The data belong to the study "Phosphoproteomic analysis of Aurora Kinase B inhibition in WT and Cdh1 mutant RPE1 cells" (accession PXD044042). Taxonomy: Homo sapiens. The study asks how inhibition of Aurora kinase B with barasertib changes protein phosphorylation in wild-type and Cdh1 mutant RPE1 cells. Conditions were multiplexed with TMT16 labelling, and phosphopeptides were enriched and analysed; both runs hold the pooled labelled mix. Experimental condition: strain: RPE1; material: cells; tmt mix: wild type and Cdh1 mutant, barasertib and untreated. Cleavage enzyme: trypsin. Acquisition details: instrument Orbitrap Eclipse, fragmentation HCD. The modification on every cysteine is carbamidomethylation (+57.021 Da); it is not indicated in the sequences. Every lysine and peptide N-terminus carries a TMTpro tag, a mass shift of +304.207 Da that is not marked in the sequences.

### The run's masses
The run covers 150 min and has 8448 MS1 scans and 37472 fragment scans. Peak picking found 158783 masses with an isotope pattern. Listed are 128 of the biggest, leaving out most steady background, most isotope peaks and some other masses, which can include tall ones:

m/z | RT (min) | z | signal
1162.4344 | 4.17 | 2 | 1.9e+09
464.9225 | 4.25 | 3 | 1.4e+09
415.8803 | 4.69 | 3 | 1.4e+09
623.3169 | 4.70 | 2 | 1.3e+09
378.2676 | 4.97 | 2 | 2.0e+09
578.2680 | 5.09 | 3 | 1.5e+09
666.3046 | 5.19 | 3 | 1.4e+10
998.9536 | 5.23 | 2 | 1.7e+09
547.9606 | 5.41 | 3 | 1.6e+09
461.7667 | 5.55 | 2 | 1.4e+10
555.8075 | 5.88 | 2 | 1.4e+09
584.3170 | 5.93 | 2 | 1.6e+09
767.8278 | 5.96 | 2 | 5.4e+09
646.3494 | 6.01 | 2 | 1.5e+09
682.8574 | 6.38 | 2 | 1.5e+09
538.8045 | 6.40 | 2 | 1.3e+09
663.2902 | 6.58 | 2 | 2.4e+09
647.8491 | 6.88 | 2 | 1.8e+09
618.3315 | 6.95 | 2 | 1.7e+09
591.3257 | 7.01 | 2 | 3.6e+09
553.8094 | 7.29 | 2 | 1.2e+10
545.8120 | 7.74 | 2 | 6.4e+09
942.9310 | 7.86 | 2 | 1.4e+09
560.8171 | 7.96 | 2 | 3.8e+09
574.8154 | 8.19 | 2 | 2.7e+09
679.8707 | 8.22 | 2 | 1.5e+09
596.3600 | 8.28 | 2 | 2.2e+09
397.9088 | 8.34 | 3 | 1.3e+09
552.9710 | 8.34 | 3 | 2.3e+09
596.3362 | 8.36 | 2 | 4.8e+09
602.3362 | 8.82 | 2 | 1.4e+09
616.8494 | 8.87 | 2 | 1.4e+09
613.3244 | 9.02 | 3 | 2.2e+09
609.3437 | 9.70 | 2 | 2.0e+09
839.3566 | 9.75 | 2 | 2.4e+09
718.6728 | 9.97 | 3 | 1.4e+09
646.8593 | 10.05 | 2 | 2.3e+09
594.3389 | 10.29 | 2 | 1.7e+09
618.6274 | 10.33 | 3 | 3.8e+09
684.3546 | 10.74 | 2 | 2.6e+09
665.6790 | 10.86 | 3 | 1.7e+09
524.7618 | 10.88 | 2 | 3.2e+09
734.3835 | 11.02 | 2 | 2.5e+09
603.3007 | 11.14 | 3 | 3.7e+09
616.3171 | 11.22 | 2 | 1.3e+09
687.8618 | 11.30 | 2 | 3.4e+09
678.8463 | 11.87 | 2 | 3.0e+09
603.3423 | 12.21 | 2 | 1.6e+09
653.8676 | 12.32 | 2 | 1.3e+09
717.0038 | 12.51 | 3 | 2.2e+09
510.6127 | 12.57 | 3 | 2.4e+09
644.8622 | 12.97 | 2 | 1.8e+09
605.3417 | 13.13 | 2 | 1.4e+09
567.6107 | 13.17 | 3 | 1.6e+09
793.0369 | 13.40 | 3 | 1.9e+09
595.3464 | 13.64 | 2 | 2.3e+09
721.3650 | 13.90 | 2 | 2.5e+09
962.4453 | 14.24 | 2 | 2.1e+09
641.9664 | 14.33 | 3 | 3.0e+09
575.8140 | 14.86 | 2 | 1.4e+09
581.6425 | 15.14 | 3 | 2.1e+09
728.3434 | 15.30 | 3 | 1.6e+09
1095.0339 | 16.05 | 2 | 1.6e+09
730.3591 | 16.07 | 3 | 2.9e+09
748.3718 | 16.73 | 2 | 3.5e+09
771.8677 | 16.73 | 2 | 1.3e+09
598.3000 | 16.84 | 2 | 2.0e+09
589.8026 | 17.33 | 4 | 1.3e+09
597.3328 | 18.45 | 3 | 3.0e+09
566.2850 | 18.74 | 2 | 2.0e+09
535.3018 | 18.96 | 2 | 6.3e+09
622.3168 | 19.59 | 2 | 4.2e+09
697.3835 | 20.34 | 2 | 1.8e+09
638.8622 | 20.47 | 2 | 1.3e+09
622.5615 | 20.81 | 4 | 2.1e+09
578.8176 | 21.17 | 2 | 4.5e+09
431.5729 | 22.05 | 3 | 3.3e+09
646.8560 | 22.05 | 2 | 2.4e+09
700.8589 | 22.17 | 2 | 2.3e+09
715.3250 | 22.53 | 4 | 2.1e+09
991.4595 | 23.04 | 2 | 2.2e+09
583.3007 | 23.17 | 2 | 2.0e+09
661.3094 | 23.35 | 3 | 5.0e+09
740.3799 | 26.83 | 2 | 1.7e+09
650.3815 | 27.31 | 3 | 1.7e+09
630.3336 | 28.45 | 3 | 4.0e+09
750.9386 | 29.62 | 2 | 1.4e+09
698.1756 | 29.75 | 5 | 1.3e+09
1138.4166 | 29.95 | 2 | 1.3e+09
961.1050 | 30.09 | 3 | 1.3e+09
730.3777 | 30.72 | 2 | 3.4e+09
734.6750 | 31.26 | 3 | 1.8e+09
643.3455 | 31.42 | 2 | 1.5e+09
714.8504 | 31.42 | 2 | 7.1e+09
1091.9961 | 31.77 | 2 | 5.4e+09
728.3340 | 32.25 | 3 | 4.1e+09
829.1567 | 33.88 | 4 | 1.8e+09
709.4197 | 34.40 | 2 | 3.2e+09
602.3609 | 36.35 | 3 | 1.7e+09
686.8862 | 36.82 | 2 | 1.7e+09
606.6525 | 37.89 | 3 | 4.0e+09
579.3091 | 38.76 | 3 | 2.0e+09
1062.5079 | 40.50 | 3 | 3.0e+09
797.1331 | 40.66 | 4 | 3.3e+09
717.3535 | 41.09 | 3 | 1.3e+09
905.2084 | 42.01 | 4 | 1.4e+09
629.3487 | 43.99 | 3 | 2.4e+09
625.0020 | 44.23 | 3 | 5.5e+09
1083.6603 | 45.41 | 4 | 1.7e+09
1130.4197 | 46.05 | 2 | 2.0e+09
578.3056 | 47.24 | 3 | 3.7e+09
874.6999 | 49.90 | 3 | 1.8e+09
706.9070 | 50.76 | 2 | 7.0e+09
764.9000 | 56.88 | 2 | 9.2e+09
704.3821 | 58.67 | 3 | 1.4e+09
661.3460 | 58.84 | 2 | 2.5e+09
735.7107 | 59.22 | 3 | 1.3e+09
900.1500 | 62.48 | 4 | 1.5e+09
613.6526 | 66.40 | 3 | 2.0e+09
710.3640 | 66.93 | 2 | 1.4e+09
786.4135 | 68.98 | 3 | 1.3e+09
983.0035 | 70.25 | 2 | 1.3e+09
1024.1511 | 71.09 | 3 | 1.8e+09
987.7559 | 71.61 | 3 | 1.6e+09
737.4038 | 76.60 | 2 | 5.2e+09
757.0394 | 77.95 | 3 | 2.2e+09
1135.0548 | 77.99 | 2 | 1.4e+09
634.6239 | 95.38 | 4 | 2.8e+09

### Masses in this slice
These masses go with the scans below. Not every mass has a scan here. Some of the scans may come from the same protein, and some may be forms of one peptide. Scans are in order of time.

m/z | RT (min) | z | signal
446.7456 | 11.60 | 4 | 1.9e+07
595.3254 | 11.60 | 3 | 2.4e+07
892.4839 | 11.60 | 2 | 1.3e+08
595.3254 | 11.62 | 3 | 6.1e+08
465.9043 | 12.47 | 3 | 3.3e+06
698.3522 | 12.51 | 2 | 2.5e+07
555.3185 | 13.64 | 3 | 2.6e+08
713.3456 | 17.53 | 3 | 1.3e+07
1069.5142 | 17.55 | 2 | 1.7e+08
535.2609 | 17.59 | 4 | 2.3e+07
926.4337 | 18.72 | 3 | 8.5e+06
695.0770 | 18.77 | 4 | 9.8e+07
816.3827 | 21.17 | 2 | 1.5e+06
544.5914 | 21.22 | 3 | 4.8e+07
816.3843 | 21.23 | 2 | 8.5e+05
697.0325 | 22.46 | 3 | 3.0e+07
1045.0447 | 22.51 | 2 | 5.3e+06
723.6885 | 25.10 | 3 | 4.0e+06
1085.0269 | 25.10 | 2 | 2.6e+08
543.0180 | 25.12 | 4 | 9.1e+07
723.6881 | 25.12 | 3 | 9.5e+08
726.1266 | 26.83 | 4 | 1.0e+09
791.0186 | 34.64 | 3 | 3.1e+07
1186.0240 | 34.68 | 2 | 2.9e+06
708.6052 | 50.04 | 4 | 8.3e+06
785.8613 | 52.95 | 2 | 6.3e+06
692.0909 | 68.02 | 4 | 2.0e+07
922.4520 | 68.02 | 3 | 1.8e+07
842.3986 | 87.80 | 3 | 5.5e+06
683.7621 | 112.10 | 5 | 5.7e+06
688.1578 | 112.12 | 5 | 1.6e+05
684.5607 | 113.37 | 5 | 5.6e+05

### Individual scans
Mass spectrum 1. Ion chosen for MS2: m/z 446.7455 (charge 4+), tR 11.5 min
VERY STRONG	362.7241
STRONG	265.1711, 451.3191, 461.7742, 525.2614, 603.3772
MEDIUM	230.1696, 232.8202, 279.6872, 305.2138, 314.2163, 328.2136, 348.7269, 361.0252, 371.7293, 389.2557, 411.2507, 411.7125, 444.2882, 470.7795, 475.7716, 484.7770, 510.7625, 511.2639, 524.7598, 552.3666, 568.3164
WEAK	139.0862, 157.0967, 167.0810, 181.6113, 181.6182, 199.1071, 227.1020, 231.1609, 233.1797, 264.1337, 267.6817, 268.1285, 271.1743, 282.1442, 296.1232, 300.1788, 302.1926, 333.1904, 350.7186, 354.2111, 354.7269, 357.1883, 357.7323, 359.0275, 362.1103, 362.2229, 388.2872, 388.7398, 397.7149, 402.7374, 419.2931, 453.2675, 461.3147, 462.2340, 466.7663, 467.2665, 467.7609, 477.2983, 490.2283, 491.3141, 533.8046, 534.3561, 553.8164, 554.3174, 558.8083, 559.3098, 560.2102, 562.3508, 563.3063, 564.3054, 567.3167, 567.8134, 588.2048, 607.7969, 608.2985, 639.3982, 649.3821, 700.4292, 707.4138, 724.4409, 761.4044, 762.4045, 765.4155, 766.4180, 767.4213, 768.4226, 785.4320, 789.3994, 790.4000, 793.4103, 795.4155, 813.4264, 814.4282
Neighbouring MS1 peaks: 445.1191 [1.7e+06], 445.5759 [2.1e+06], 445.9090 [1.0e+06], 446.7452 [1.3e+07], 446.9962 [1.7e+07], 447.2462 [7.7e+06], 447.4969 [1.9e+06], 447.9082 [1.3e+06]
Peak identities: 451.3191 y1+; 552.3666 y2+; 639.3982 y3+; 461.3147 b1+; 231.1609 b1++; 279.6872 b2++; 328.2136 b3++; 411.7125 b4++; 524.7598 b6++; 534.3561 y2-H2O+; 267.6817 y2-H2O++; 271.1743 b2-NH3++; 724.4409 b4-H3PO4+; 362.7241 b4-H3PO4++; 411.2507 b5-H3PO4++; 475.7716 b6-H3PO4++; 567.8134 b8-H3PO4++; 607.7969 b8-H2O++; 362.1103 int. PPS[+79.9663]; 588.2048 int. PPS[+79.9663]PE; 305.2138 whole tag; 525.2614 b6++ 13C
Matches:
#1 RPPS[+79.9663]PEPSTK (0.99)
Protein: Spectrin beta chain, non-erythrocytic 1 (SPTBN1, Q01082)

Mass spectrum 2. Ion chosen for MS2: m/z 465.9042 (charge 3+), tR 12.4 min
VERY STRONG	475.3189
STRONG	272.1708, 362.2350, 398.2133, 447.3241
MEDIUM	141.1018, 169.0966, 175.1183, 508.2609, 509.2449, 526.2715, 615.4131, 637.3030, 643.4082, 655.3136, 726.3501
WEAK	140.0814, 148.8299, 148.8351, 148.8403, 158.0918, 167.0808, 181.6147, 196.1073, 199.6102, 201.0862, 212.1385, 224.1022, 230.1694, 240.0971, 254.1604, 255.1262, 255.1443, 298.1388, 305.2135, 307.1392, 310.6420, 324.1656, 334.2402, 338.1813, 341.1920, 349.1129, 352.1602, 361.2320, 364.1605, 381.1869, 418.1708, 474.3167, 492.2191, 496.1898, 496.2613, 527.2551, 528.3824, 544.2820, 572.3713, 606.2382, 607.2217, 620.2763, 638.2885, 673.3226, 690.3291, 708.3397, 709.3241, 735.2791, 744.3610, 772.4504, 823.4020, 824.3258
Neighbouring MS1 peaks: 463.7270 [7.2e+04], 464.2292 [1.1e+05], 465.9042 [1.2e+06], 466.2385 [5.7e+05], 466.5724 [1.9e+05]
Peak identities: 175.1183 y1+; 272.1708 y2+; 496.1898 y4+; 824.3258 y7+; 362.2350 b1+; 475.3189 b2+; 572.3713 b3+; 643.4082 b4+; 772.4504 b5+; 158.0918 y1-NH3+; 254.1604 y2-H2O+; 255.1443 y2-NH3+; 341.1920 y3-H3PO4+; 398.2133 y4-H3PO4+; 199.6102 y4-H3PO4++; 526.2715 y5-H3PO4+; 606.2382 y5-H2O+; 607.2217 y5-NH3+; 655.3136 y6-H3PO4+; 735.2791 y6-H2O+; 726.3501 y7-H3PO4+; 823.4020 y8-H3PO4+; 334.2402 a1+; 447.3241 a2+; 615.4131 a4+; 141.1018 int. PA-CO; 169.0966 int. PA; 201.0862 int. AE; 298.1388 int. PAE; 305.2135 whole tag
Matches:
#1 GLPAEQGS[+79.9663]PR (0.99)
Protein: Spectrin beta chain, non-erythrocytic 1 (SPTBN1, Q01082)

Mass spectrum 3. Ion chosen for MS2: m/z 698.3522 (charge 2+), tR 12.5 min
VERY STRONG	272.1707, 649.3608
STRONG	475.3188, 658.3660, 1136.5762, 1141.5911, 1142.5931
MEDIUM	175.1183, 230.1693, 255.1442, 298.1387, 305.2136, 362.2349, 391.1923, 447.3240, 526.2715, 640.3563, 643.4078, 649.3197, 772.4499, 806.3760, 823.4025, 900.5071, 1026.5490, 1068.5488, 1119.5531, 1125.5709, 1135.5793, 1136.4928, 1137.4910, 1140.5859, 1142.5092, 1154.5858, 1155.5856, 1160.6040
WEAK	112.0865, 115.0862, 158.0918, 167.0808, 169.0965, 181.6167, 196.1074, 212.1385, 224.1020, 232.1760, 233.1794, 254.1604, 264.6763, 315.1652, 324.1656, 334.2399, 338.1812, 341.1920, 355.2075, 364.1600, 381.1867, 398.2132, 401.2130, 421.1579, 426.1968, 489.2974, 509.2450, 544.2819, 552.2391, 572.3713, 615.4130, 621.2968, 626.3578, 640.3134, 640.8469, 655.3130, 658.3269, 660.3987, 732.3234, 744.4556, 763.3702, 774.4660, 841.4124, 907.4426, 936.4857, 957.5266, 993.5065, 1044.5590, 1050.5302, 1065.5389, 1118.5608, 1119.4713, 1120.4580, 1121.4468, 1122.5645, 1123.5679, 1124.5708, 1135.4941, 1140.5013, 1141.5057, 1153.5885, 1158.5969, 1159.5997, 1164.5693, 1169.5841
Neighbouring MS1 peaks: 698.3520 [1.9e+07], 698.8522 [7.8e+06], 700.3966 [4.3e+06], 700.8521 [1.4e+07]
The same neutral mass as scan 2, at another charge and at about the same time. The peaks in common include that scan's b1+, b2+, b3+, b4+, b5+, y1+ and y2+.
Peak identities: 175.1183 y1+; 272.1707 y2+; 362.2349 b1+; 475.3188 b2+; 572.3713 b3+; 643.4078 b4+; 772.4499 b5+; 900.5071 b6+; 957.5266 b7+; 158.0918 y1-NH3+; 254.1604 y2-H2O+; 255.1442 y2-NH3+; 341.1920 y3-H3PO4+; 421.1579 y3-H2O+; 398.2132 y4-H3PO4+; 526.2715 y5-H3PO4+; 655.3130 y6-H3PO4+; 823.4025 y8-H3PO4+; 936.4857 y9-H3PO4+; 1026.5490 b8-H3PO4+; 334.2399 a1+; 447.3240 a2+; 615.4130 a4+; 744.4556 a5+; 649.3608 p-H3PO4++; 169.0965 int. PA; 298.1387 int. PAE; 426.1968 int. PAEQ; 112.0865 R-NH3 immonium; 305.2136 whole tag
Matches:
#1 GLPAEQGS[+79.9663]PR (0.99)
Protein: Spectrin beta chain, non-erythrocytic 1 (SPTBN1, Q01082)

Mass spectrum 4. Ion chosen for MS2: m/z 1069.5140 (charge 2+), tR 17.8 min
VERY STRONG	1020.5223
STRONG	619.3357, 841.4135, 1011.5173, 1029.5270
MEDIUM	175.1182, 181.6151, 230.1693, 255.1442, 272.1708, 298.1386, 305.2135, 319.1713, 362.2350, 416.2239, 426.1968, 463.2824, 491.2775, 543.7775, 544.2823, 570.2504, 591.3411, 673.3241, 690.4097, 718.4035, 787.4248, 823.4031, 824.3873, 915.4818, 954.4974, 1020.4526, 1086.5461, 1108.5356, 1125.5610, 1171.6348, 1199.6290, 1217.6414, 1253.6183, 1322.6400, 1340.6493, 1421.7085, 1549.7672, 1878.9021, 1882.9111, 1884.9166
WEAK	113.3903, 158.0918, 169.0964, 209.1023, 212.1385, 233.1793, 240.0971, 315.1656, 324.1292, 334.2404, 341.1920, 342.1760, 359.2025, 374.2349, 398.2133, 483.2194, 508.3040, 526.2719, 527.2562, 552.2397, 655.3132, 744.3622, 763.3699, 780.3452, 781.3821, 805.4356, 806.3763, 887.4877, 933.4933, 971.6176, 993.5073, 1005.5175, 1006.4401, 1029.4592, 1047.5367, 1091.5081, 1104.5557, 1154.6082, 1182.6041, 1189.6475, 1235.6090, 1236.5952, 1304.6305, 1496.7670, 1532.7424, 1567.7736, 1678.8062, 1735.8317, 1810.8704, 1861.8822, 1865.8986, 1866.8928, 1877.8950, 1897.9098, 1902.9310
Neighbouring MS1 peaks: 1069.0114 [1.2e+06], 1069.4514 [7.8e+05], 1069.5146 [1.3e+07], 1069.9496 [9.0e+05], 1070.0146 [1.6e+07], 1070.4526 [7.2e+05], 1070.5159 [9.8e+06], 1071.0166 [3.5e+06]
Relative to scan 2, the neutral mass is about 742.32 Da heavier. The peaks in common include that scan's b1+, y1+ and y2+.
Peak identities: 175.1182 y1+; 272.1708 y2+; 359.2025 y3+; 416.2239 y4+; 544.2823 y5+; 673.3241 y6+; 744.3622 y7+; 841.4135 y8+; 954.4974 y9+; 1011.5173 y10+; 1125.5610 y11+; 1253.6183 y12+; 362.2350 b1+; 491.2775 b2+; 619.3357 b3+; 718.4035 b4+; 158.0918 y1-NH3+; 255.1442 y2-NH3+; 341.1920 y3-H2O+; 342.1760 y3-NH3+; 398.2133 y4-H2O+; 526.2719 y5-H2O+; 527.2562 y5-NH3+; 655.3132 y6-H2O+; 823.4031 y8-H2O+; 993.5073 y10-H2O+; 1108.5356 y11-NH3+; 1235.6090 y12-H2O+; 1236.5952 y12-NH3+; 1322.6400 y13-H3PO4+; 1421.7085 y14-H3PO4+; 1549.7672 y15-H3PO4+; 1678.8062 y16-H3PO4+; 787.4248 b5-H3PO4+; 915.4818 b6-H3PO4+; 1029.5270 b7-H3PO4+; 1086.5461 b8-H3PO4+; 1199.6290 b9-H3PO4+; 1496.7670 b12-H3PO4+; 334.2404 a1+; 463.2824 a2+; 591.3411 a3+; 690.4097 a4+; 1020.5223 p-H3PO4++; 169.0964 int. PA; 298.1386 int. PAE; 426.1968 int. PAEQ; 483.2194 int. PAEQG; 570.2504 int. PAEQGS; 305.2135 whole tag
Matches:
#1 GEQVS[+79.9663]QNGLPAEQGSPR (0.99)
Protein: Spectrin beta chain, non-erythrocytic 1 (SPTBN1, Q01082)

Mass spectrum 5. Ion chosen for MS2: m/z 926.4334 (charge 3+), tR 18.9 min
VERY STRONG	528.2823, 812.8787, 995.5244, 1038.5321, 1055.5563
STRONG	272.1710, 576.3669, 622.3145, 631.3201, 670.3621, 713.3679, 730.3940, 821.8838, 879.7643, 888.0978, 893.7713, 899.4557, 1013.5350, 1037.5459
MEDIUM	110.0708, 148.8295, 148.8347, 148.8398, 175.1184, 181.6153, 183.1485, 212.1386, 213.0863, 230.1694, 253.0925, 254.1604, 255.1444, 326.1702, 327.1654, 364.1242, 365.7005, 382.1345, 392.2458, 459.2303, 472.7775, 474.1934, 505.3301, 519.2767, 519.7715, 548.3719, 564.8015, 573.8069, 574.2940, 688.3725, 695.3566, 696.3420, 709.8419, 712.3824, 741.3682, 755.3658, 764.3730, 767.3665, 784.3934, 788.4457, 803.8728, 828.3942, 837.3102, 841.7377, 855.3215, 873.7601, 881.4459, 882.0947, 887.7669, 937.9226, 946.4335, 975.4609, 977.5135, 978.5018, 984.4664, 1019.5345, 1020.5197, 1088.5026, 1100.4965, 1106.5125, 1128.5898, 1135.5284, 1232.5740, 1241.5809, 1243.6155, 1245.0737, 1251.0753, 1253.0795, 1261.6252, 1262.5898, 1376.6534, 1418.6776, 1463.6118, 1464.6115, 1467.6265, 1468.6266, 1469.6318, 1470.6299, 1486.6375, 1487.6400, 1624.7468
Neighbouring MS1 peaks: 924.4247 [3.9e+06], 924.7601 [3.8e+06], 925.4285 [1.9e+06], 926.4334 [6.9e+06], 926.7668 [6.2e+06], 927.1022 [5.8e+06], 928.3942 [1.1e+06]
Peak identities: 175.1184 y1+; 272.1710 y2+; 730.3940 y6+; 365.7005 y6++; 1055.5563 y9+; 528.2823 y9++; 392.2458 b1+; 505.3301 b2+; 576.3669 b3+; 788.4457 b5+; 472.7775 b6++; 1470.6299 b10+; 254.1604 y2-H2O+; 255.1444 y2-NH3+; 712.3824 y6-H2O+; 713.3679 y6-NH3+; 828.3942 y7-NH3+; 1037.5459 y9-H2O+; 1038.5321 y9-NH3+; 519.2767 y9-H2O++; 519.7715 y9-NH3++; 1418.6776 y12-H2O+; 709.8419 y12-H2O++; 946.4335 y16-H3PO4++; 1128.5898 b8-H3PO4+; 564.8015 b8-H3PO4++; 1243.6155 b9-H3PO4+; 622.3145 b9-H3PO4++; 755.3658 b11-H3PO4++; 1624.7468 b12-H3PO4+; 812.8787 b12-H3PO4++; 975.4609 b15-H3PO4++; 548.3719 a3+; 893.7713 p-H3PO4+++; 213.0863 int. PD; 253.0925 int. HD; 326.1702 int. DPL; 364.1242 int. DEH-H2O; 382.1345 int. DEH; 459.2303 int. NTSR; 110.0708 H immonium
Matches:
#1 SLAPDRS[+79.9663]DDEHDPLDNTSRPR (0.99)
Protein: Unconventional myosin-XVIIIa (MYO18A, Q92614)

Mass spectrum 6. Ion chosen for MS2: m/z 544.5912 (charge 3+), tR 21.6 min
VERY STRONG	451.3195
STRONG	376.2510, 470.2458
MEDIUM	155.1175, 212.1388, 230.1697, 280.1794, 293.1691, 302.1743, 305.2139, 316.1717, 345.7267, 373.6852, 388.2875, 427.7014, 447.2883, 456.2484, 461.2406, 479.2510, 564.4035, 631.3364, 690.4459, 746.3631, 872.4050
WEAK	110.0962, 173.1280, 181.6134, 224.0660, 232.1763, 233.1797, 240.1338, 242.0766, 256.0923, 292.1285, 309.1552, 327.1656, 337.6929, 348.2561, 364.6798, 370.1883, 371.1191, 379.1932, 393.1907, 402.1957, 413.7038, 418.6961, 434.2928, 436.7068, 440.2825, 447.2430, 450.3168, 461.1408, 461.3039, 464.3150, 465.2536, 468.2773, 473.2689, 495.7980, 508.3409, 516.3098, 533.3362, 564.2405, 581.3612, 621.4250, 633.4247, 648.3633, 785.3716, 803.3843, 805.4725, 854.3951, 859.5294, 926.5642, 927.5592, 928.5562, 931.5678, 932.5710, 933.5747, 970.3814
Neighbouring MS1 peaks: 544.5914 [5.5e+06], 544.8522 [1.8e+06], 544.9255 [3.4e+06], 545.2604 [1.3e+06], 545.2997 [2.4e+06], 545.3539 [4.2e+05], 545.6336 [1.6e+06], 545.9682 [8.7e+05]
Peak identities: 451.3195 y1+; 564.4035 y2+; 376.2510 b1+; 447.2883 b2+; 434.2928 y1-NH3+; 633.4247 y3-H3PO4+; 690.4459 y4-H3PO4+; 345.7267 y4-H3PO4++; 805.4725 y5-H3PO4+; 516.3098 b3-H3PO4+; 631.3364 b4-H3PO4+; 746.3631 b5-H3PO4+; 803.3843 b6-H3PO4+; 970.3814 b7-H3PO4+; 348.2561 a1+; 305.2139 whole tag
Matches:
#1 AAS[+79.9663]DDGS[+79.9663]LK (0.99)
Protein: Unconventional myosin-XVIIIa (MYO18A, Q92614)

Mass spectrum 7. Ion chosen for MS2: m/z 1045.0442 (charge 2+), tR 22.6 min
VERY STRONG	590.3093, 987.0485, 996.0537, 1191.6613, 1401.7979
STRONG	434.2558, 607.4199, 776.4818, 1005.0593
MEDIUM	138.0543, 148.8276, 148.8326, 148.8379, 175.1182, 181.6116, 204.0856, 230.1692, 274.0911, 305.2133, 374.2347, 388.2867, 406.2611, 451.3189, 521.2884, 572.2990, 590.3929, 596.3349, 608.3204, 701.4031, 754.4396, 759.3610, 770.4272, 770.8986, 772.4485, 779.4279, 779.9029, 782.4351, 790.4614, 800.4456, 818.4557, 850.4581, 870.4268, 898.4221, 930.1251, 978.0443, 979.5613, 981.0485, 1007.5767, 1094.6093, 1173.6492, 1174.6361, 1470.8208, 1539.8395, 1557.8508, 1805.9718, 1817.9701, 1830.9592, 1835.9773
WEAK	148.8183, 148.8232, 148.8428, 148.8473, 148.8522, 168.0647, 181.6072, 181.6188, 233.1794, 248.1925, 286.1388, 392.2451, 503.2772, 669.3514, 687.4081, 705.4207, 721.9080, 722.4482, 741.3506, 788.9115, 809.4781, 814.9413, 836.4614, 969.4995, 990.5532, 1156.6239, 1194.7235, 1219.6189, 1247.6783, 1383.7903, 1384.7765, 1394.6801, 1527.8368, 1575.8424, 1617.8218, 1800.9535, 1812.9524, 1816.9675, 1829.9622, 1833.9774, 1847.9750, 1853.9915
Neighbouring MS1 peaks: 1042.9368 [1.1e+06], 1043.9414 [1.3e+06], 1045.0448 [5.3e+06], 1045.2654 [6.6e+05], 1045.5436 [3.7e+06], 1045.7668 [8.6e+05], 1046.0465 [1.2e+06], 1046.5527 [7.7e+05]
Peak identities: 451.3189 y1+; 607.4199 y2+; 722.4482 y3+; 809.4781 y4+; 1007.5767 y6+; 1094.6093 y7+; 1191.6613 y8+; 596.3349 y8++; 1401.7979 y10+; 701.4031 y10++; 434.2558 b1+; 521.2884 b2+; 898.4221 b5+; 590.3929 y2-NH3+; 705.4207 y3-NH3+; 990.5532 y6-NH3+; 1173.6492 y8-H2O+; 1174.6361 y8-NH3+; 1383.7903 y10-H2O+; 1384.7765 y10-NH3+; 1470.8208 y11-H3PO4+; 1557.8508 y12-H3PO4+; 779.4279 y12-H3PO4++; 503.2772 b2-H2O+; 590.3093 b3-H3PO4+; 800.4456 b5-H3PO4+; 770.8986 b12-H3PO4++; 406.2611 a1+; 870.4268 a5+; 996.0537 p-H3PO4++; 286.1388 int. SPT; 305.2133 whole tag
Matches:
#1 ESS[+79.9663]PIPSPTSDRK (0.99)
Protein: Spectrin beta chain, non-erythrocytic 1 (SPTBN1, Q01082)

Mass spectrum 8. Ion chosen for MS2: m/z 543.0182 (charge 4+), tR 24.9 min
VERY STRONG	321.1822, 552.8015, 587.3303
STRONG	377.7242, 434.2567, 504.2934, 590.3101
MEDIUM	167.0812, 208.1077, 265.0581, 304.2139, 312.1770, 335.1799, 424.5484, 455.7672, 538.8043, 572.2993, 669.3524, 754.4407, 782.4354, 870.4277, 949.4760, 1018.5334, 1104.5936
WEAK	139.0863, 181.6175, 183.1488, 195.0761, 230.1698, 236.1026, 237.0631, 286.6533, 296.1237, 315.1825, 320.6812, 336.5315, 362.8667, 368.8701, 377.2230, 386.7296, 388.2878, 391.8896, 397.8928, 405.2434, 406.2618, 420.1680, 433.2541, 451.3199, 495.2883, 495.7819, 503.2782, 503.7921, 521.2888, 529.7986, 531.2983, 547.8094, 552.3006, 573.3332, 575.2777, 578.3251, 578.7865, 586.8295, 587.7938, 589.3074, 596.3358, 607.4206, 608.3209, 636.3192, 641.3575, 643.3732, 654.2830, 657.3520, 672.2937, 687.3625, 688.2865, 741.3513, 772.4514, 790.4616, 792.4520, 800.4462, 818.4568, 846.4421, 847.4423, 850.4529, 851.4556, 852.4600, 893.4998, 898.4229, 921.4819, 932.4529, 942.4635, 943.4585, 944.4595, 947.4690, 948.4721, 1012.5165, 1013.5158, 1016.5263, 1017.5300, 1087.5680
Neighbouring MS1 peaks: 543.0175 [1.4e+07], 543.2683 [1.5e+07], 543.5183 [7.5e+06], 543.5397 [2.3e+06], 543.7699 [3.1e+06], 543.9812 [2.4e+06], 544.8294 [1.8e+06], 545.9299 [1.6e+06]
Compared with scan 7, the neutral mass is about 79.97 Da heavier. The peaks in common include that scan's b1+, b2+, b5+, y1+ and y2+. Shifted by that mass, divided by the ion's charge: that scan's y8++ to 636.3192.
Peak identities: 451.3199 y1+; 607.4206 y2+; 304.2139 y2++; 405.2434 y4++; 455.7672 y5++; 504.2934 y6++; 336.5315 y6+++; 587.7938 y7++; 636.3192 y8++; 424.5484 y8+++; 434.2567 b1+; 521.2888 b2+; 688.2865 b3+; 898.4229 b5+; 792.4520 y4-NH3+; 893.4998 y5-NH3+; 495.2883 y6-H2O++; 495.7819 y6-NH3++; 538.8043 y7-H3PO4++; 578.7865 y7-H2O++; 587.3303 y8-H3PO4++; 503.2782 b2-H2O+; 590.3101 b3-H3PO4+; 687.3625 b4-H3PO4+; 800.4462 b5-H3PO4+; 406.2618 a1+; 870.4277 a5+
Matches:
#1 ESS[+79.9663]PIPS[+79.9663]PTSDRK (0.98)
Protein: Spectrin beta chain, non-erythrocytic 1 (SPTBN1, Q01082)

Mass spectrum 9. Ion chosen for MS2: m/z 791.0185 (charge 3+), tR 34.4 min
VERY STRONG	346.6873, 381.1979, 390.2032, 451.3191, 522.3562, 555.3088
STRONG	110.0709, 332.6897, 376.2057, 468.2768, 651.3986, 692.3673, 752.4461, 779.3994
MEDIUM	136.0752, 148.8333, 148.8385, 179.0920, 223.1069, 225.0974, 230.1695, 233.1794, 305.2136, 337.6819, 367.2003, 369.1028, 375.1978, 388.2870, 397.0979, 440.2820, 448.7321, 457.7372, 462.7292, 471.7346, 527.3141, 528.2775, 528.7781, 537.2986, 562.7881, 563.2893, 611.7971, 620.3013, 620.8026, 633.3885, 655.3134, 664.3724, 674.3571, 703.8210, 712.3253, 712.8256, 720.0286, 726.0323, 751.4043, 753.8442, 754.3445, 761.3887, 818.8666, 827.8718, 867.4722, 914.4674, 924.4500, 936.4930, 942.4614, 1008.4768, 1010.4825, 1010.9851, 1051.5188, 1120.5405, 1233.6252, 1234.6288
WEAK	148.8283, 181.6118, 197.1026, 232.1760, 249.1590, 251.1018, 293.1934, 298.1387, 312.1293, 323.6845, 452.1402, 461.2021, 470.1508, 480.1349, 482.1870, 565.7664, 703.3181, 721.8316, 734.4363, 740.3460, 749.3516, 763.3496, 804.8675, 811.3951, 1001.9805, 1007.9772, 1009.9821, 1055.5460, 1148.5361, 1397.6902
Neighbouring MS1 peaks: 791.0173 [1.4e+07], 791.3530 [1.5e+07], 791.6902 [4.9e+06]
Peak identities: 451.3191 y1+; 522.3562 y2+; 651.3986 y3+; 752.4461 y4+; 867.4722 y5+; 468.2768 b1+; 555.3088 b2+; 692.3673 b3+; 346.6873 b3++; 779.3994 b4+; 390.2032 b4++; 942.4614 b5+; 471.7346 b5++; 1055.5460 b6+; 528.2775 b6++; 633.3885 y3-H2O+; 734.4363 y4-H2O+; 936.4930 y6-H3PO4+; 1051.5188 y7-H3PO4+; 537.2986 b2-H2O+; 674.3571 b3-H2O+; 337.6819 b3-H2O++; 761.3887 b4-H2O+; 381.1979 b4-H2O++; 924.4500 b5-H2O+; 462.7292 b5-H2O++; 562.7881 b7-H3PO4++; 620.3013 b8-H3PO4++; 440.2820 a1+; 527.3141 a2+; 664.3724 a3+; 751.4043 a4+; 914.4674 a5+; 197.1026 int. SH-CO; 223.1069 int. SY-CO; 225.0974 int. SH; 251.1018 int. SY; 312.1293 int. SHS; 110.0709 H immonium; 136.0752 Y immonium; 305.2136 whole tag; 528.7781 b6++ 13C; 563.2893 b7-H3PO4++ 13C; 620.8026 b8-H3PO4++ 13C
Matches:
#1 YSHSYLS[+79.9663]DS[+79.9663]DTEAK (0.99)
Protein: Unconventional myosin-XVIIIa (MYO18A, Q92614)

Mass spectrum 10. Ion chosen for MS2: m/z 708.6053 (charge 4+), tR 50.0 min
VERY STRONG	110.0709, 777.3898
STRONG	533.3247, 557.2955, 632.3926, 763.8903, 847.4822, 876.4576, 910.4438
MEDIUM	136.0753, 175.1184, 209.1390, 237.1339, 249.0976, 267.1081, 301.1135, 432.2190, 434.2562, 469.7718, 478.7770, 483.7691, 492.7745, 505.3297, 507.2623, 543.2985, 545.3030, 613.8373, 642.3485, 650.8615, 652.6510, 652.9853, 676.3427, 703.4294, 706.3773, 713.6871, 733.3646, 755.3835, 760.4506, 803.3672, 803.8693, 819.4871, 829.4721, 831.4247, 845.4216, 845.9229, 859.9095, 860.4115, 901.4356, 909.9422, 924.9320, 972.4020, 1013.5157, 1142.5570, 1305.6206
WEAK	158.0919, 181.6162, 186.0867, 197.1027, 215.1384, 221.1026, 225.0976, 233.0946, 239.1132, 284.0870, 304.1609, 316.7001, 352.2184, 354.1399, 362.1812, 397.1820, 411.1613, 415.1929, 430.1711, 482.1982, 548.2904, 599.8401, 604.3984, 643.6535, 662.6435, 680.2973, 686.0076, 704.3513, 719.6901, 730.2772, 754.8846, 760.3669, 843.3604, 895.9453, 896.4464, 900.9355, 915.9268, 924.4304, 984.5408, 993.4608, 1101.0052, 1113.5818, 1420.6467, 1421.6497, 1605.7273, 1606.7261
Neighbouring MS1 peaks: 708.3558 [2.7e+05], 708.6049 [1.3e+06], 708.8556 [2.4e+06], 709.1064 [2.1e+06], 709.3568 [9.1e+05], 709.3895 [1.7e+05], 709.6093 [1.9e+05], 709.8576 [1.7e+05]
Peak identities: 175.1184 y1+; 304.1609 y2+; 432.2190 y3+; 545.3030 y4+; 676.3427 y5+; 777.3898 y6+; 876.4576 y7+; 1013.5157 y8+; 507.2623 y8++; 1142.5570 y9+; 1305.6206 y10+; 1420.6467 y11+; 1605.7273 y13+; 803.3672 y13++; 859.9095 y14++; 924.4304 y15++; 434.2562 b1+; 533.3247 b2+; 632.3926 b3+; 703.4294 b4+; 760.4506 b5+; 847.4822 b6+; 984.5408 b7+; 492.7745 b7++; 1113.5818 b8+; 557.2955 b8++; 613.8373 b9++; 642.3485 b10++; 706.3773 b11++; 763.8903 b12++; 845.4216 b13++; 909.9422 b14++; 652.6510 b15+++; 158.0919 y1-NH3+; 415.1929 y3-NH3+; 760.3669 y6-NH3+; 829.4721 b6-H2O+; 483.7691 b7-H2O++; 548.2904 b8-H2O++; 754.8846 b12-H2O++; 755.3835 b12-NH3++; 900.9355 b14-H2O++; 901.4356 b14-NH3++; 505.3297 a2+; 604.3984 a3+; 819.4871 a6+; 704.3513 p-NH3++++; 186.0867 int. GQ; 197.1027 int. SH-CO; 209.1390 int. HV-CO; 225.0976 int. SH; 233.0946 int. TM; 237.1339 int. HV; 239.1132 int. HE-CO; 249.0976 int. HE-H2O; 267.1081 int. HE; 301.1135 int. GQD; 354.1399 int. SHE; 411.1613 int. GSHE; 430.1711 int. YEH; 110.0709 H immonium; 136.0753 Y immonium; 652.9853 b15+++ 13C; 803.8693 y13++ 13C; 845.9229 b13++ 13C; 860.4115 y14++ 13C; 910.4438 b14++ 13C; 924.9320 y15++ 13C; 1421.6497 y11+ 13C; 1606.7261 y13+ 13C
Matches:
#1 EVVAGSHELGQDYEHVTMLQER (0.99)
Protein: Spectrin beta chain, non-erythrocytic 1 (SPTBN1, Q01082)

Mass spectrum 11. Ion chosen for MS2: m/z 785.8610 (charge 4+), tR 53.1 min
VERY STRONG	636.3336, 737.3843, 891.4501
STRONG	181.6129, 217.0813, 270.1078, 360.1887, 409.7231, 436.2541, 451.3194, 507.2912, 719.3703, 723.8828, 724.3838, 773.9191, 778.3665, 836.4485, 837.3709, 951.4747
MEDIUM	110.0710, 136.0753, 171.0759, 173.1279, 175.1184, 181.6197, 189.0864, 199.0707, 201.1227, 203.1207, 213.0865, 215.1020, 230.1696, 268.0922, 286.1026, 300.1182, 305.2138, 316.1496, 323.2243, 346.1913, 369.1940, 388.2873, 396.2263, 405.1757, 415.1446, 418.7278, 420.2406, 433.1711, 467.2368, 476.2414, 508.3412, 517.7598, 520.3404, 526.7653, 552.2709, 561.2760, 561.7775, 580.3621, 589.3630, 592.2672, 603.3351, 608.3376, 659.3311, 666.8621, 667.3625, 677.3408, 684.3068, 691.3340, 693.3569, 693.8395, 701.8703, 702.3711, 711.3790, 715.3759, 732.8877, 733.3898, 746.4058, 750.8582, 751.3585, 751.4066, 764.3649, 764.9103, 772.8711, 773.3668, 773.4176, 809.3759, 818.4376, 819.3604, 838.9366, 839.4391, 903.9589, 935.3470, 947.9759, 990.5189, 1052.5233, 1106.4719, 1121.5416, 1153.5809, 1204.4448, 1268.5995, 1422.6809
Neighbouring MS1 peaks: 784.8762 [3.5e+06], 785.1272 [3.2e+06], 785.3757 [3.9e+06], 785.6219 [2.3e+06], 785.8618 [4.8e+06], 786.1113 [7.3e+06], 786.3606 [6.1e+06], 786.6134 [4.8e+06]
Peak identities: 451.3194 y1+; 436.2541 b1+; 507.2912 b2+; 636.3336 b3+; 737.3843 b4+; 836.4485 b5+; 951.4747 b6+; 1052.5233 b7+; 1268.5995 b9+; 520.3404 y2-H3PO4+; 772.8711 y11-H3PO4++; 719.3703 b4-H2O+; 818.4376 b5-H2O+; 1121.5416 b8-H2O+; 608.3376 a3+; 316.1496 int. TVD; 305.2138 whole tag; 773.3668 y11-H3PO4++ 13C
Matches:
#1 MAETVDTSEMVNGATEQRTS[+79.9663]S[+79.9663]K (0.45)
#2 MAETVDTSEMVNGATEQRT[+79.9663]SS[+79.9663]K (0.25)
#3 MAETVDTSEMVNGAT[+79.9663]EQRTSS[+79.9663]K (0.20)
Protein: Spectrin beta chain, non-erythrocytic 1 (SPTBN1, Q01082)

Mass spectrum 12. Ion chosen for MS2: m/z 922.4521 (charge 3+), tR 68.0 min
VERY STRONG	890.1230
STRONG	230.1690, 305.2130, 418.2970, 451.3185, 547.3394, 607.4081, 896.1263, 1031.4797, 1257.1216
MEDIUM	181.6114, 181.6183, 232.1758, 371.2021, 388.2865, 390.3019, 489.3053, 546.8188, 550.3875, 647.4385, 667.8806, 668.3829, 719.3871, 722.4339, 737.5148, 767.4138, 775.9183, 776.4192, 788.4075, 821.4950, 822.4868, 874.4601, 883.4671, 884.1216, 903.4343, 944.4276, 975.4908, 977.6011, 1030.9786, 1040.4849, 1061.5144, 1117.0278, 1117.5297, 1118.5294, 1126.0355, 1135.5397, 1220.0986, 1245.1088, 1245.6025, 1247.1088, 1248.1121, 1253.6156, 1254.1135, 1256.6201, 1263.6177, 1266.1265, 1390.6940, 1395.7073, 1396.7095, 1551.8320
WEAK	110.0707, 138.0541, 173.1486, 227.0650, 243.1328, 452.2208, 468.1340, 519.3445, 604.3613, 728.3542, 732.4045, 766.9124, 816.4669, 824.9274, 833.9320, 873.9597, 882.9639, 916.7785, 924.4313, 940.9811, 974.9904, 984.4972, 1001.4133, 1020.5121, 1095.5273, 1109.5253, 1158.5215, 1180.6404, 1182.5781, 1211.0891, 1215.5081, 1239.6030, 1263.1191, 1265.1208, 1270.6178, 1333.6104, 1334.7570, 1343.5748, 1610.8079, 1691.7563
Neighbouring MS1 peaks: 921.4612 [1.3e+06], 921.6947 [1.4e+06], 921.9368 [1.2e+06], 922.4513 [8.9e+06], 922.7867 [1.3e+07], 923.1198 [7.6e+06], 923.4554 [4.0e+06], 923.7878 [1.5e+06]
Peak identities: 451.3185 y1+; 550.3875 y2+; 607.4081 y3+; 722.4339 y4+; 821.4950 y5+; 977.6011 y6+; 489.3053 y6++; 546.8188 y7++; 1334.7570 y9+; 667.8806 y9++; 732.4045 y10++; 775.9183 y11++; 882.9639 y13++; 418.2970 b1+; 547.3394 b2+; 604.3613 b3+; 719.3871 b4+; 1001.4133 b6+; 1215.5081 b8+; 766.9124 y11-H2O++; 873.9597 y13-H2O++; 874.4601 y13-NH3++; 974.9904 y15-H3PO4++; 788.4075 b5-H3PO4+; 903.4343 b6-H3PO4+; 1117.5297 b8-H3PO4+; 1333.6104 b10-H3PO4+; 1030.9786 b16-H3PO4++; 390.3019 a1+; 519.3445 a2+; 916.7785 p-NH3+++; 371.2021 int. DRV; 305.2130 whole tag; 668.3829 y9++ 13C; 767.4138 y11-H2O++ 13C; 776.4192 y11++ 13C; 1031.4797 b16-H3PO4++ 13C; 1118.5294 b8-H3PO4+ 13C
Matches:
#1 LEGDS[+79.9663]DVDSELEDRVDGVK (0.99)
Protein: Unconventional myosin-XVIIIa (MYO18A, Q92614)

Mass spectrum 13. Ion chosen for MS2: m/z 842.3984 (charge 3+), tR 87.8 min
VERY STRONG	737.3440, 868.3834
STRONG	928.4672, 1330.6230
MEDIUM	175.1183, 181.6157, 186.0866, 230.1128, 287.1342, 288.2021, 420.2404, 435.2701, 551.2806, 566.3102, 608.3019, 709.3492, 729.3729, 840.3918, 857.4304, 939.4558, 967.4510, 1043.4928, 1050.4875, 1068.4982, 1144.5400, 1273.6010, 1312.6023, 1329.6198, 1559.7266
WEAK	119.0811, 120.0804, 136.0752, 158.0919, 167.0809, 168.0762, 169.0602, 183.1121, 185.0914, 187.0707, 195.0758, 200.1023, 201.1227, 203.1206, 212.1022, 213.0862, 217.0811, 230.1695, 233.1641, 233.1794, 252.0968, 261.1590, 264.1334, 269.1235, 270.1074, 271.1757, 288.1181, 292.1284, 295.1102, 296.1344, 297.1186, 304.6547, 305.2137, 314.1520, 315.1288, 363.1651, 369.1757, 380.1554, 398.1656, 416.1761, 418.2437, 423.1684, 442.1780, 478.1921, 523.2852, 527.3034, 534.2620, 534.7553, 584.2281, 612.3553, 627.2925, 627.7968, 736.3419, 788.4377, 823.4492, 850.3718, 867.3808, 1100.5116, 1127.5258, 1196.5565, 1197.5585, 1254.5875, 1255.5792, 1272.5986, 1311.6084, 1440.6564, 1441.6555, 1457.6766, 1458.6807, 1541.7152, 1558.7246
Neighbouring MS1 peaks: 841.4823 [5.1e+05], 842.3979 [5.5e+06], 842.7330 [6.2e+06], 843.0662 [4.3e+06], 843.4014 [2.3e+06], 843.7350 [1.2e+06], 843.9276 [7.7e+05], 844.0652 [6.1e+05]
Peak identities: 175.1183 y1+; 288.2021 y2+; 435.2701 y3+; 566.3102 y4+; 729.3729 y5+; 857.4304 y6+; 928.4672 y7+; 1043.4928 y8+; 1144.5400 y9+; 1272.5986 y10+; 1329.6198 y11+; 1457.6766 y12+; 1558.7246 y13+; 420.2404 b1+; 551.2806 b2+; 608.3019 b3+; 737.3440 b4+; 868.3834 b5+; 967.4510 b6+; 1068.4982 b7+; 1196.5565 b8+; 158.0919 y1-NH3+; 271.1757 y2-NH3+; 418.2437 y3-NH3+; 1254.5875 y10-H2O+; 1255.5792 y10-NH3+; 627.7968 y10-H2O++; 1311.6084 y11-H2O+; 1312.6023 y11-NH3+; 1440.6564 y12-NH3+; 850.3718 b5-H2O+; 1050.4875 b7-H2O+; 523.2852 a2+; 709.3492 a4+; 840.3918 a5+; 939.4558 a6+; 169.0602 int. GE-H2O; 183.1121 int. VT-H2O; 186.0866 int. QG; 187.0707 int. GE; 200.1023 int. AQ; 201.1227 int. VT; 212.1022 int. TQ-H2O; 217.0811 int. TD; 230.1128 int. TQ; 233.1641 int. FL-CO; 261.1590 int. FL; 264.1334 int. QY-CO; 269.1235 int. TQG-H2O; 270.1074 int. TDA-H2O; 287.1342 int. TQG; 288.1181 int. TDA; 292.1284 int. QY; 295.1102 int. YM; 315.1288 int. DAQ; 363.1651 int. AQY; 416.1761 int. QTDA; 423.1684 int. QYM; 442.1780 int. YMF; 478.1921 int. DAQY; 120.0804 F immonium; 136.0752 Y immonium; 305.2137 whole tag; 1197.5585 b8+ 13C; 1273.6010 y10+ 13C; 1330.6230 y11+ 13C; 1441.6555 y12-NH3+ 13C; 1458.6807 y12+ 13C; 1559.7266 y13+ 13C
Matches:
#1 DMGEMVTQGQTDAQYMFLR (0.99)
Protein: Spectrin beta chain, non-erythrocytic 1 (SPTBN1, Q01082)

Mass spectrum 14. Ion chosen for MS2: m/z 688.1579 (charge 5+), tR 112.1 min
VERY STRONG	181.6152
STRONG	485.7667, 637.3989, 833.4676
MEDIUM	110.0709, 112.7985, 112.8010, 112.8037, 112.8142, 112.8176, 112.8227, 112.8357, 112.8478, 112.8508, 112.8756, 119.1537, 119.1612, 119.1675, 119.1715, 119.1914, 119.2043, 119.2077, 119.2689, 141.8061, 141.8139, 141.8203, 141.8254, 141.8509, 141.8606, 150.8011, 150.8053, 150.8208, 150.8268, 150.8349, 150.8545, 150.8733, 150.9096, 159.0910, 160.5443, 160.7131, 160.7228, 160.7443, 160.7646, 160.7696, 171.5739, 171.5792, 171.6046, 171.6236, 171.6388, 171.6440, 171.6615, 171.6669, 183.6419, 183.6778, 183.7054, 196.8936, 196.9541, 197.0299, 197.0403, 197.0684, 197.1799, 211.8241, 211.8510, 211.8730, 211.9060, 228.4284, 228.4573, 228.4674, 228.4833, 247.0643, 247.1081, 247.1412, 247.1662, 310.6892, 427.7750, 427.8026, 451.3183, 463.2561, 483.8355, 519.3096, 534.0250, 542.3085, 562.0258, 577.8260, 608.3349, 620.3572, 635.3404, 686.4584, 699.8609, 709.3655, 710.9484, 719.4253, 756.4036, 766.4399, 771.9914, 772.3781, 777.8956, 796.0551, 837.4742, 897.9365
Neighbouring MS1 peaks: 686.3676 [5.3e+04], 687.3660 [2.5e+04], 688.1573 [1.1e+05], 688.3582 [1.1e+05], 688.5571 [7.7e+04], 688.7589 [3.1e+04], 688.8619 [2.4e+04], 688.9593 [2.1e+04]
Peak identities: 451.3183 y1+; 637.3989 y2+; 766.4399 y3+; 837.4742 y4+; 709.3655 y10++; 777.8956 y11++; 519.3096 b2+; 620.3572 b3+; 719.4253 b4+; 833.4676 b5+; 485.7667 b6++; 542.3085 b7++; 577.8260 b8++; 635.3404 b9++; 699.8609 b10++; 756.4036 b11++; 772.3781 b19+++; 796.0551 b20+++; 310.6892 y2-NH3++; 897.9365 y14-H2O++; 110.0709 H immonium; 159.0910 W immonium
Matches:
#1 VDTVNHLADELINSGHSDAATIAEWK with a sodium ion in place of a proton (+21.982 Da) (unlocalised) (0.90)
Protein: Spectrin beta chain, non-erythrocytic 1 (SPTBN1, Q01082)

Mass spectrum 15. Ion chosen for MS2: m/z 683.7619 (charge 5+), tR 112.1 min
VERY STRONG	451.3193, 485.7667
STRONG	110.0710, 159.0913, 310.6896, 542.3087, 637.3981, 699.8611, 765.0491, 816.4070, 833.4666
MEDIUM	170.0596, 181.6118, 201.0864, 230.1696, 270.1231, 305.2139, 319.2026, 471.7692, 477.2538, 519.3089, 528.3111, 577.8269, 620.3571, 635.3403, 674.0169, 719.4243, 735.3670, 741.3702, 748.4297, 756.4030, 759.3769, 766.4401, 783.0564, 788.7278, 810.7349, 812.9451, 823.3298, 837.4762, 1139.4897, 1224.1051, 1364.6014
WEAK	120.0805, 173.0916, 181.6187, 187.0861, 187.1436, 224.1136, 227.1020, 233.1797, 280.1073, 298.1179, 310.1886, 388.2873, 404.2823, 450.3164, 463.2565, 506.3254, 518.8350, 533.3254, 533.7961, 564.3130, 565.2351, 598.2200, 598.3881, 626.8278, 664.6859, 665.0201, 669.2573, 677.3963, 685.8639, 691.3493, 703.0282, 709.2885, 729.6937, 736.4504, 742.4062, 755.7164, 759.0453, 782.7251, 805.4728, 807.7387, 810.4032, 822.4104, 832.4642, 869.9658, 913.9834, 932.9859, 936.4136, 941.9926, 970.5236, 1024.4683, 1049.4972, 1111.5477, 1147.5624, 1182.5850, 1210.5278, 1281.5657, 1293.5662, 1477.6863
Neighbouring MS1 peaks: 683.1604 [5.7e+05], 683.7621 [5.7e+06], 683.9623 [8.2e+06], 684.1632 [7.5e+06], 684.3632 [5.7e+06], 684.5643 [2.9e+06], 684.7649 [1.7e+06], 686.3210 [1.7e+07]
Relative to scan 14, this peptide measures about 21.98 Da lighter. Shared peaks include that scan's b8++, b9++, b10++, b11++, y1+, y2+, y3+ and y4+. Moved by the same mass, divided by the ion's charge: scan 14's b19+++ to 765.0491, b20+++ to 788.7278.
Peak identities: 451.3193 y1+; 637.3981 y2+; 319.2026 y2++; 766.4401 y3+; 837.4762 y4+; 404.2823 b1+; 519.3089 b2+; 620.3571 b3+; 719.4243 b4+; 833.4666 b5+; 970.5236 b6+; 485.7667 b6++; 542.3087 b7++; 577.8269 b8++; 635.3403 b9++; 699.8611 b10++; 756.4030 b11++; 812.9451 b12++; 869.9658 b13++; 941.9926 b15++; 674.0169 b16+++; 703.0282 b17+++; 1111.5477 b18++; 741.3702 b18+++; 765.0491 b19+++; 1182.5850 b20++; 788.7278 b20+++; 822.4104 b21+++; 310.6896 y2-NH3++; 748.4297 y3-H2O+; 477.2538 b6-NH3++; 533.7961 b7-NH3++; 626.8278 b9-NH3++; 691.3493 b10-NH3++; 932.9859 b15-H2O++; 1224.1051 b21-H2O++; 805.4728 a5+; 173.0916 int. AT; 201.0864 int. AE; 110.0710 H immonium; 159.0913 W immonium; 305.2139 whole tag
Matches:
#1 VDTVNHLADELINSGHSDAATIAEWK (0.99)
Protein: Spectrin beta chain, non-erythrocytic 1 (SPTBN1, Q01082)

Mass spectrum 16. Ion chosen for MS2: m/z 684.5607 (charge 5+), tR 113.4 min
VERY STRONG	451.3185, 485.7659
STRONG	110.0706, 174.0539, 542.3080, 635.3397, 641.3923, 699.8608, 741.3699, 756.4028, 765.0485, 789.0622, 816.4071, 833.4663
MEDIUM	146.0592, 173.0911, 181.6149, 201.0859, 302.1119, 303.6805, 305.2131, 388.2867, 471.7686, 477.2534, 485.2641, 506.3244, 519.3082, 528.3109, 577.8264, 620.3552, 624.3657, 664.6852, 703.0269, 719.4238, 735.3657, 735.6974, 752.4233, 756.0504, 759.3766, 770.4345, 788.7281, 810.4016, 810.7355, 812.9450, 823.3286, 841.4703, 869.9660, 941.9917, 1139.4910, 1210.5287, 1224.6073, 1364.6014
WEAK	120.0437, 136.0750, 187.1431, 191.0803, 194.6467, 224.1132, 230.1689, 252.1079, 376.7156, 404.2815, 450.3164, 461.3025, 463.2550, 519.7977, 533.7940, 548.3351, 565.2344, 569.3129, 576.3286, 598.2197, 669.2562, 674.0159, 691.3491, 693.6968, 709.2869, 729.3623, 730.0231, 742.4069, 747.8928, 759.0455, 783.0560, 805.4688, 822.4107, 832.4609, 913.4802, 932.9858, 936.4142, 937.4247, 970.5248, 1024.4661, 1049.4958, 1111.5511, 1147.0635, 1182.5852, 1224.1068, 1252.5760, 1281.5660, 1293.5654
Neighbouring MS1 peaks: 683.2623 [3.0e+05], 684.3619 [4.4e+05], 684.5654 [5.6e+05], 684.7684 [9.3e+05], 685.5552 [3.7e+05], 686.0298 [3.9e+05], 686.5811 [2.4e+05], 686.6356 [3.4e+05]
Compared with scan 15, the neutral mass is about 3.99 Da heavier. Shared peaks include that scan's b17+++, b18++, b18+++, b19+++, b20++, b20+++, b21+++ and y1+. Moved by the same mass: scan 15's y2+ to 641.3923, y3+ to 770.4345, y4+ to 841.4703.
Peak identities: 451.3185 y1+; 641.3923 y2+; 770.4345 y3+; 841.4703 y4+; 404.2815 b1+; 519.3082 b2+; 620.3552 b3+; 719.4238 b4+; 833.4663 b5+; 970.5248 b6+; 485.7659 b6++; 542.3080 b7++; 577.8264 b8++; 635.3397 b9++; 699.8608 b10++; 756.4028 b11++; 812.9450 b12++; 869.9660 b13++; 913.4802 b14++; 941.9917 b15++; 674.0159 b16+++; 703.0269 b17+++; 1111.5511 b18++; 741.3699 b18+++; 1147.0635 b19++; 765.0485 b19+++; 1182.5852 b20++; 788.7281 b20+++; 822.4107 b21+++; 624.3657 y2-NH3+; 752.4233 y3-H2O+; 376.7156 y3-H2O++; 477.2534 b6-NH3++; 533.7940 b7-NH3++; 569.3129 b8-NH3++; 691.3491 b10-NH3++; 747.8928 b11-NH3++; 932.9858 b15-H2O++; 1224.1068 b21-H2O++; 1224.6073 b21-NH3++; 805.4688 a5+; 173.0911 int. AT; 201.0859 int. AE; 224.1132 int. NH-CO; 252.1079 int. NH; 110.0706 H immonium; 305.2131 whole tag; 789.0622 b20+++ 13C
Matches:
#1 VDTVNHLADELINSGHSDAATIAEW[+3.9949]K (0.90)
Protein: Spectrin beta chain, non-erythrocytic 1 (SPTBN1, Q01082)

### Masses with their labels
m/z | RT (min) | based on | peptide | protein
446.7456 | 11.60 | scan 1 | RPPS[+79.9663]PEPSTK | SPTBN1
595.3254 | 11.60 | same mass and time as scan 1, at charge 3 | RPPS[+79.9663]PEPSTK | SPTBN1
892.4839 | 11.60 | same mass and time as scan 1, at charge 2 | RPPS[+79.9663]PEPSTK | SPTBN1
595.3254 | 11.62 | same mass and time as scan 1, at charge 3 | RPPS[+79.9663]PEPSTK | SPTBN1
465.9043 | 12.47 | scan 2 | GLPAEQGS[+79.9663]PR | SPTBN1
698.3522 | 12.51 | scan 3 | GLPAEQGS[+79.9663]PR | SPTBN1
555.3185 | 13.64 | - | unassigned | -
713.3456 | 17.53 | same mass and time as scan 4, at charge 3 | GEQVS[+79.9663]QNGLPAEQGSPR | SPTBN1
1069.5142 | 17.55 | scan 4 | GEQVS[+79.9663]QNGLPAEQGSPR | SPTBN1
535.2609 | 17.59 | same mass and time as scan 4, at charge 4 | GEQVS[+79.9663]QNGLPAEQGSPR | SPTBN1
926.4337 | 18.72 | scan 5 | SLAPDRS[+79.9663]DDEHDPLDNTSRPR | MYO18A
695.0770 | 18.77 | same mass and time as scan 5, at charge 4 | SLAPDRS[+79.9663]DDEHDPLDNTSRPR | MYO18A
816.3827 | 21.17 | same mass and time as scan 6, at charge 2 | AAS[+79.9663]DDGS[+79.9663]LK | MYO18A
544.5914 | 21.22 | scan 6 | AAS[+79.9663]DDGS[+79.9663]LK | MYO18A
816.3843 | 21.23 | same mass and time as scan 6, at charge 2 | AAS[+79.9663]DDGS[+79.9663]LK | MYO18A
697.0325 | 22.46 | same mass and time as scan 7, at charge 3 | ESS[+79.9663]PIPSPTSDRK | SPTBN1
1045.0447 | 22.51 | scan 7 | ESS[+79.9663]PIPSPTSDRK | SPTBN1
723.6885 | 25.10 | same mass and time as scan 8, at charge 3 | ESS[+79.9663]PIPS[+79.9663]PTSDRK | SPTBN1
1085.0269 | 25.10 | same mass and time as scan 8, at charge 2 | ESS[+79.9663]PIPS[+79.9663]PTSDRK | SPTBN1
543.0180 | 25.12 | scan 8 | ESS[+79.9663]PIPS[+79.9663]PTSDRK | SPTBN1
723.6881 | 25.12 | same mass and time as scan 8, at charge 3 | ESS[+79.9663]PIPS[+79.9663]PTSDRK | SPTBN1
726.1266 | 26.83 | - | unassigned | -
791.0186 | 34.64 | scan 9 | YSHSYLS[+79.9663]DS[+79.9663]DTEAK | MYO18A
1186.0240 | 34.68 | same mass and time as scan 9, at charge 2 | YSHSYLS[+79.9663]DS[+79.9663]DTEAK | MYO18A
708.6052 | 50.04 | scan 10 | EVVAGSHELGQDYEHVTMLQER | SPTBN1
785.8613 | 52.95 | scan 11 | MAETVDTSEMVNGATEQRTS[+79.9663]S[+79.9663]K (site uncertain) | SPTBN1
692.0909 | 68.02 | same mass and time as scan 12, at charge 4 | LEGDS[+79.9663]DVDSELEDRVDGVK | MYO18A
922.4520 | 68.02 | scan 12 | LEGDS[+79.9663]DVDSELEDRVDGVK | MYO18A
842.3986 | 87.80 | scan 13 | DMGEMVTQGQTDAQYMFLR | SPTBN1
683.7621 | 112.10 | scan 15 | VDTVNHLADELINSGHSDAATIAEWK | SPTBN1
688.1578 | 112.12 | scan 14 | VDTVNHLADELINSGHSDAATIAEWK + a sodium ion in place of a proton (+21.982 Da) (site open) | SPTBN1
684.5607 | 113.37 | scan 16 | VDTVNHLADELINSGHSDAATIAEW[+3.9949]K | SPTBN1

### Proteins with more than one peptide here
- Scans 1, 2, 3, 4, 7, 8, 10, 11, 13, 14, 15 and 16: 8 peptides of Spectrin beta chain, non-erythrocytic 1 (SPTBN1, Q01082). These scans cover residues 1123-1141, 1718-1739, 1755-1780, 2099-2108 and 2124-2175 of its 2364 residues.
- Scans 5, 6, 9 and 12: 4 peptides of Unconventional myosin-XVIIIa (MYO18A, Q92614). These scans cover residues 1966-1984, 1996-2004 and 2014-2048 of its 2054 residues.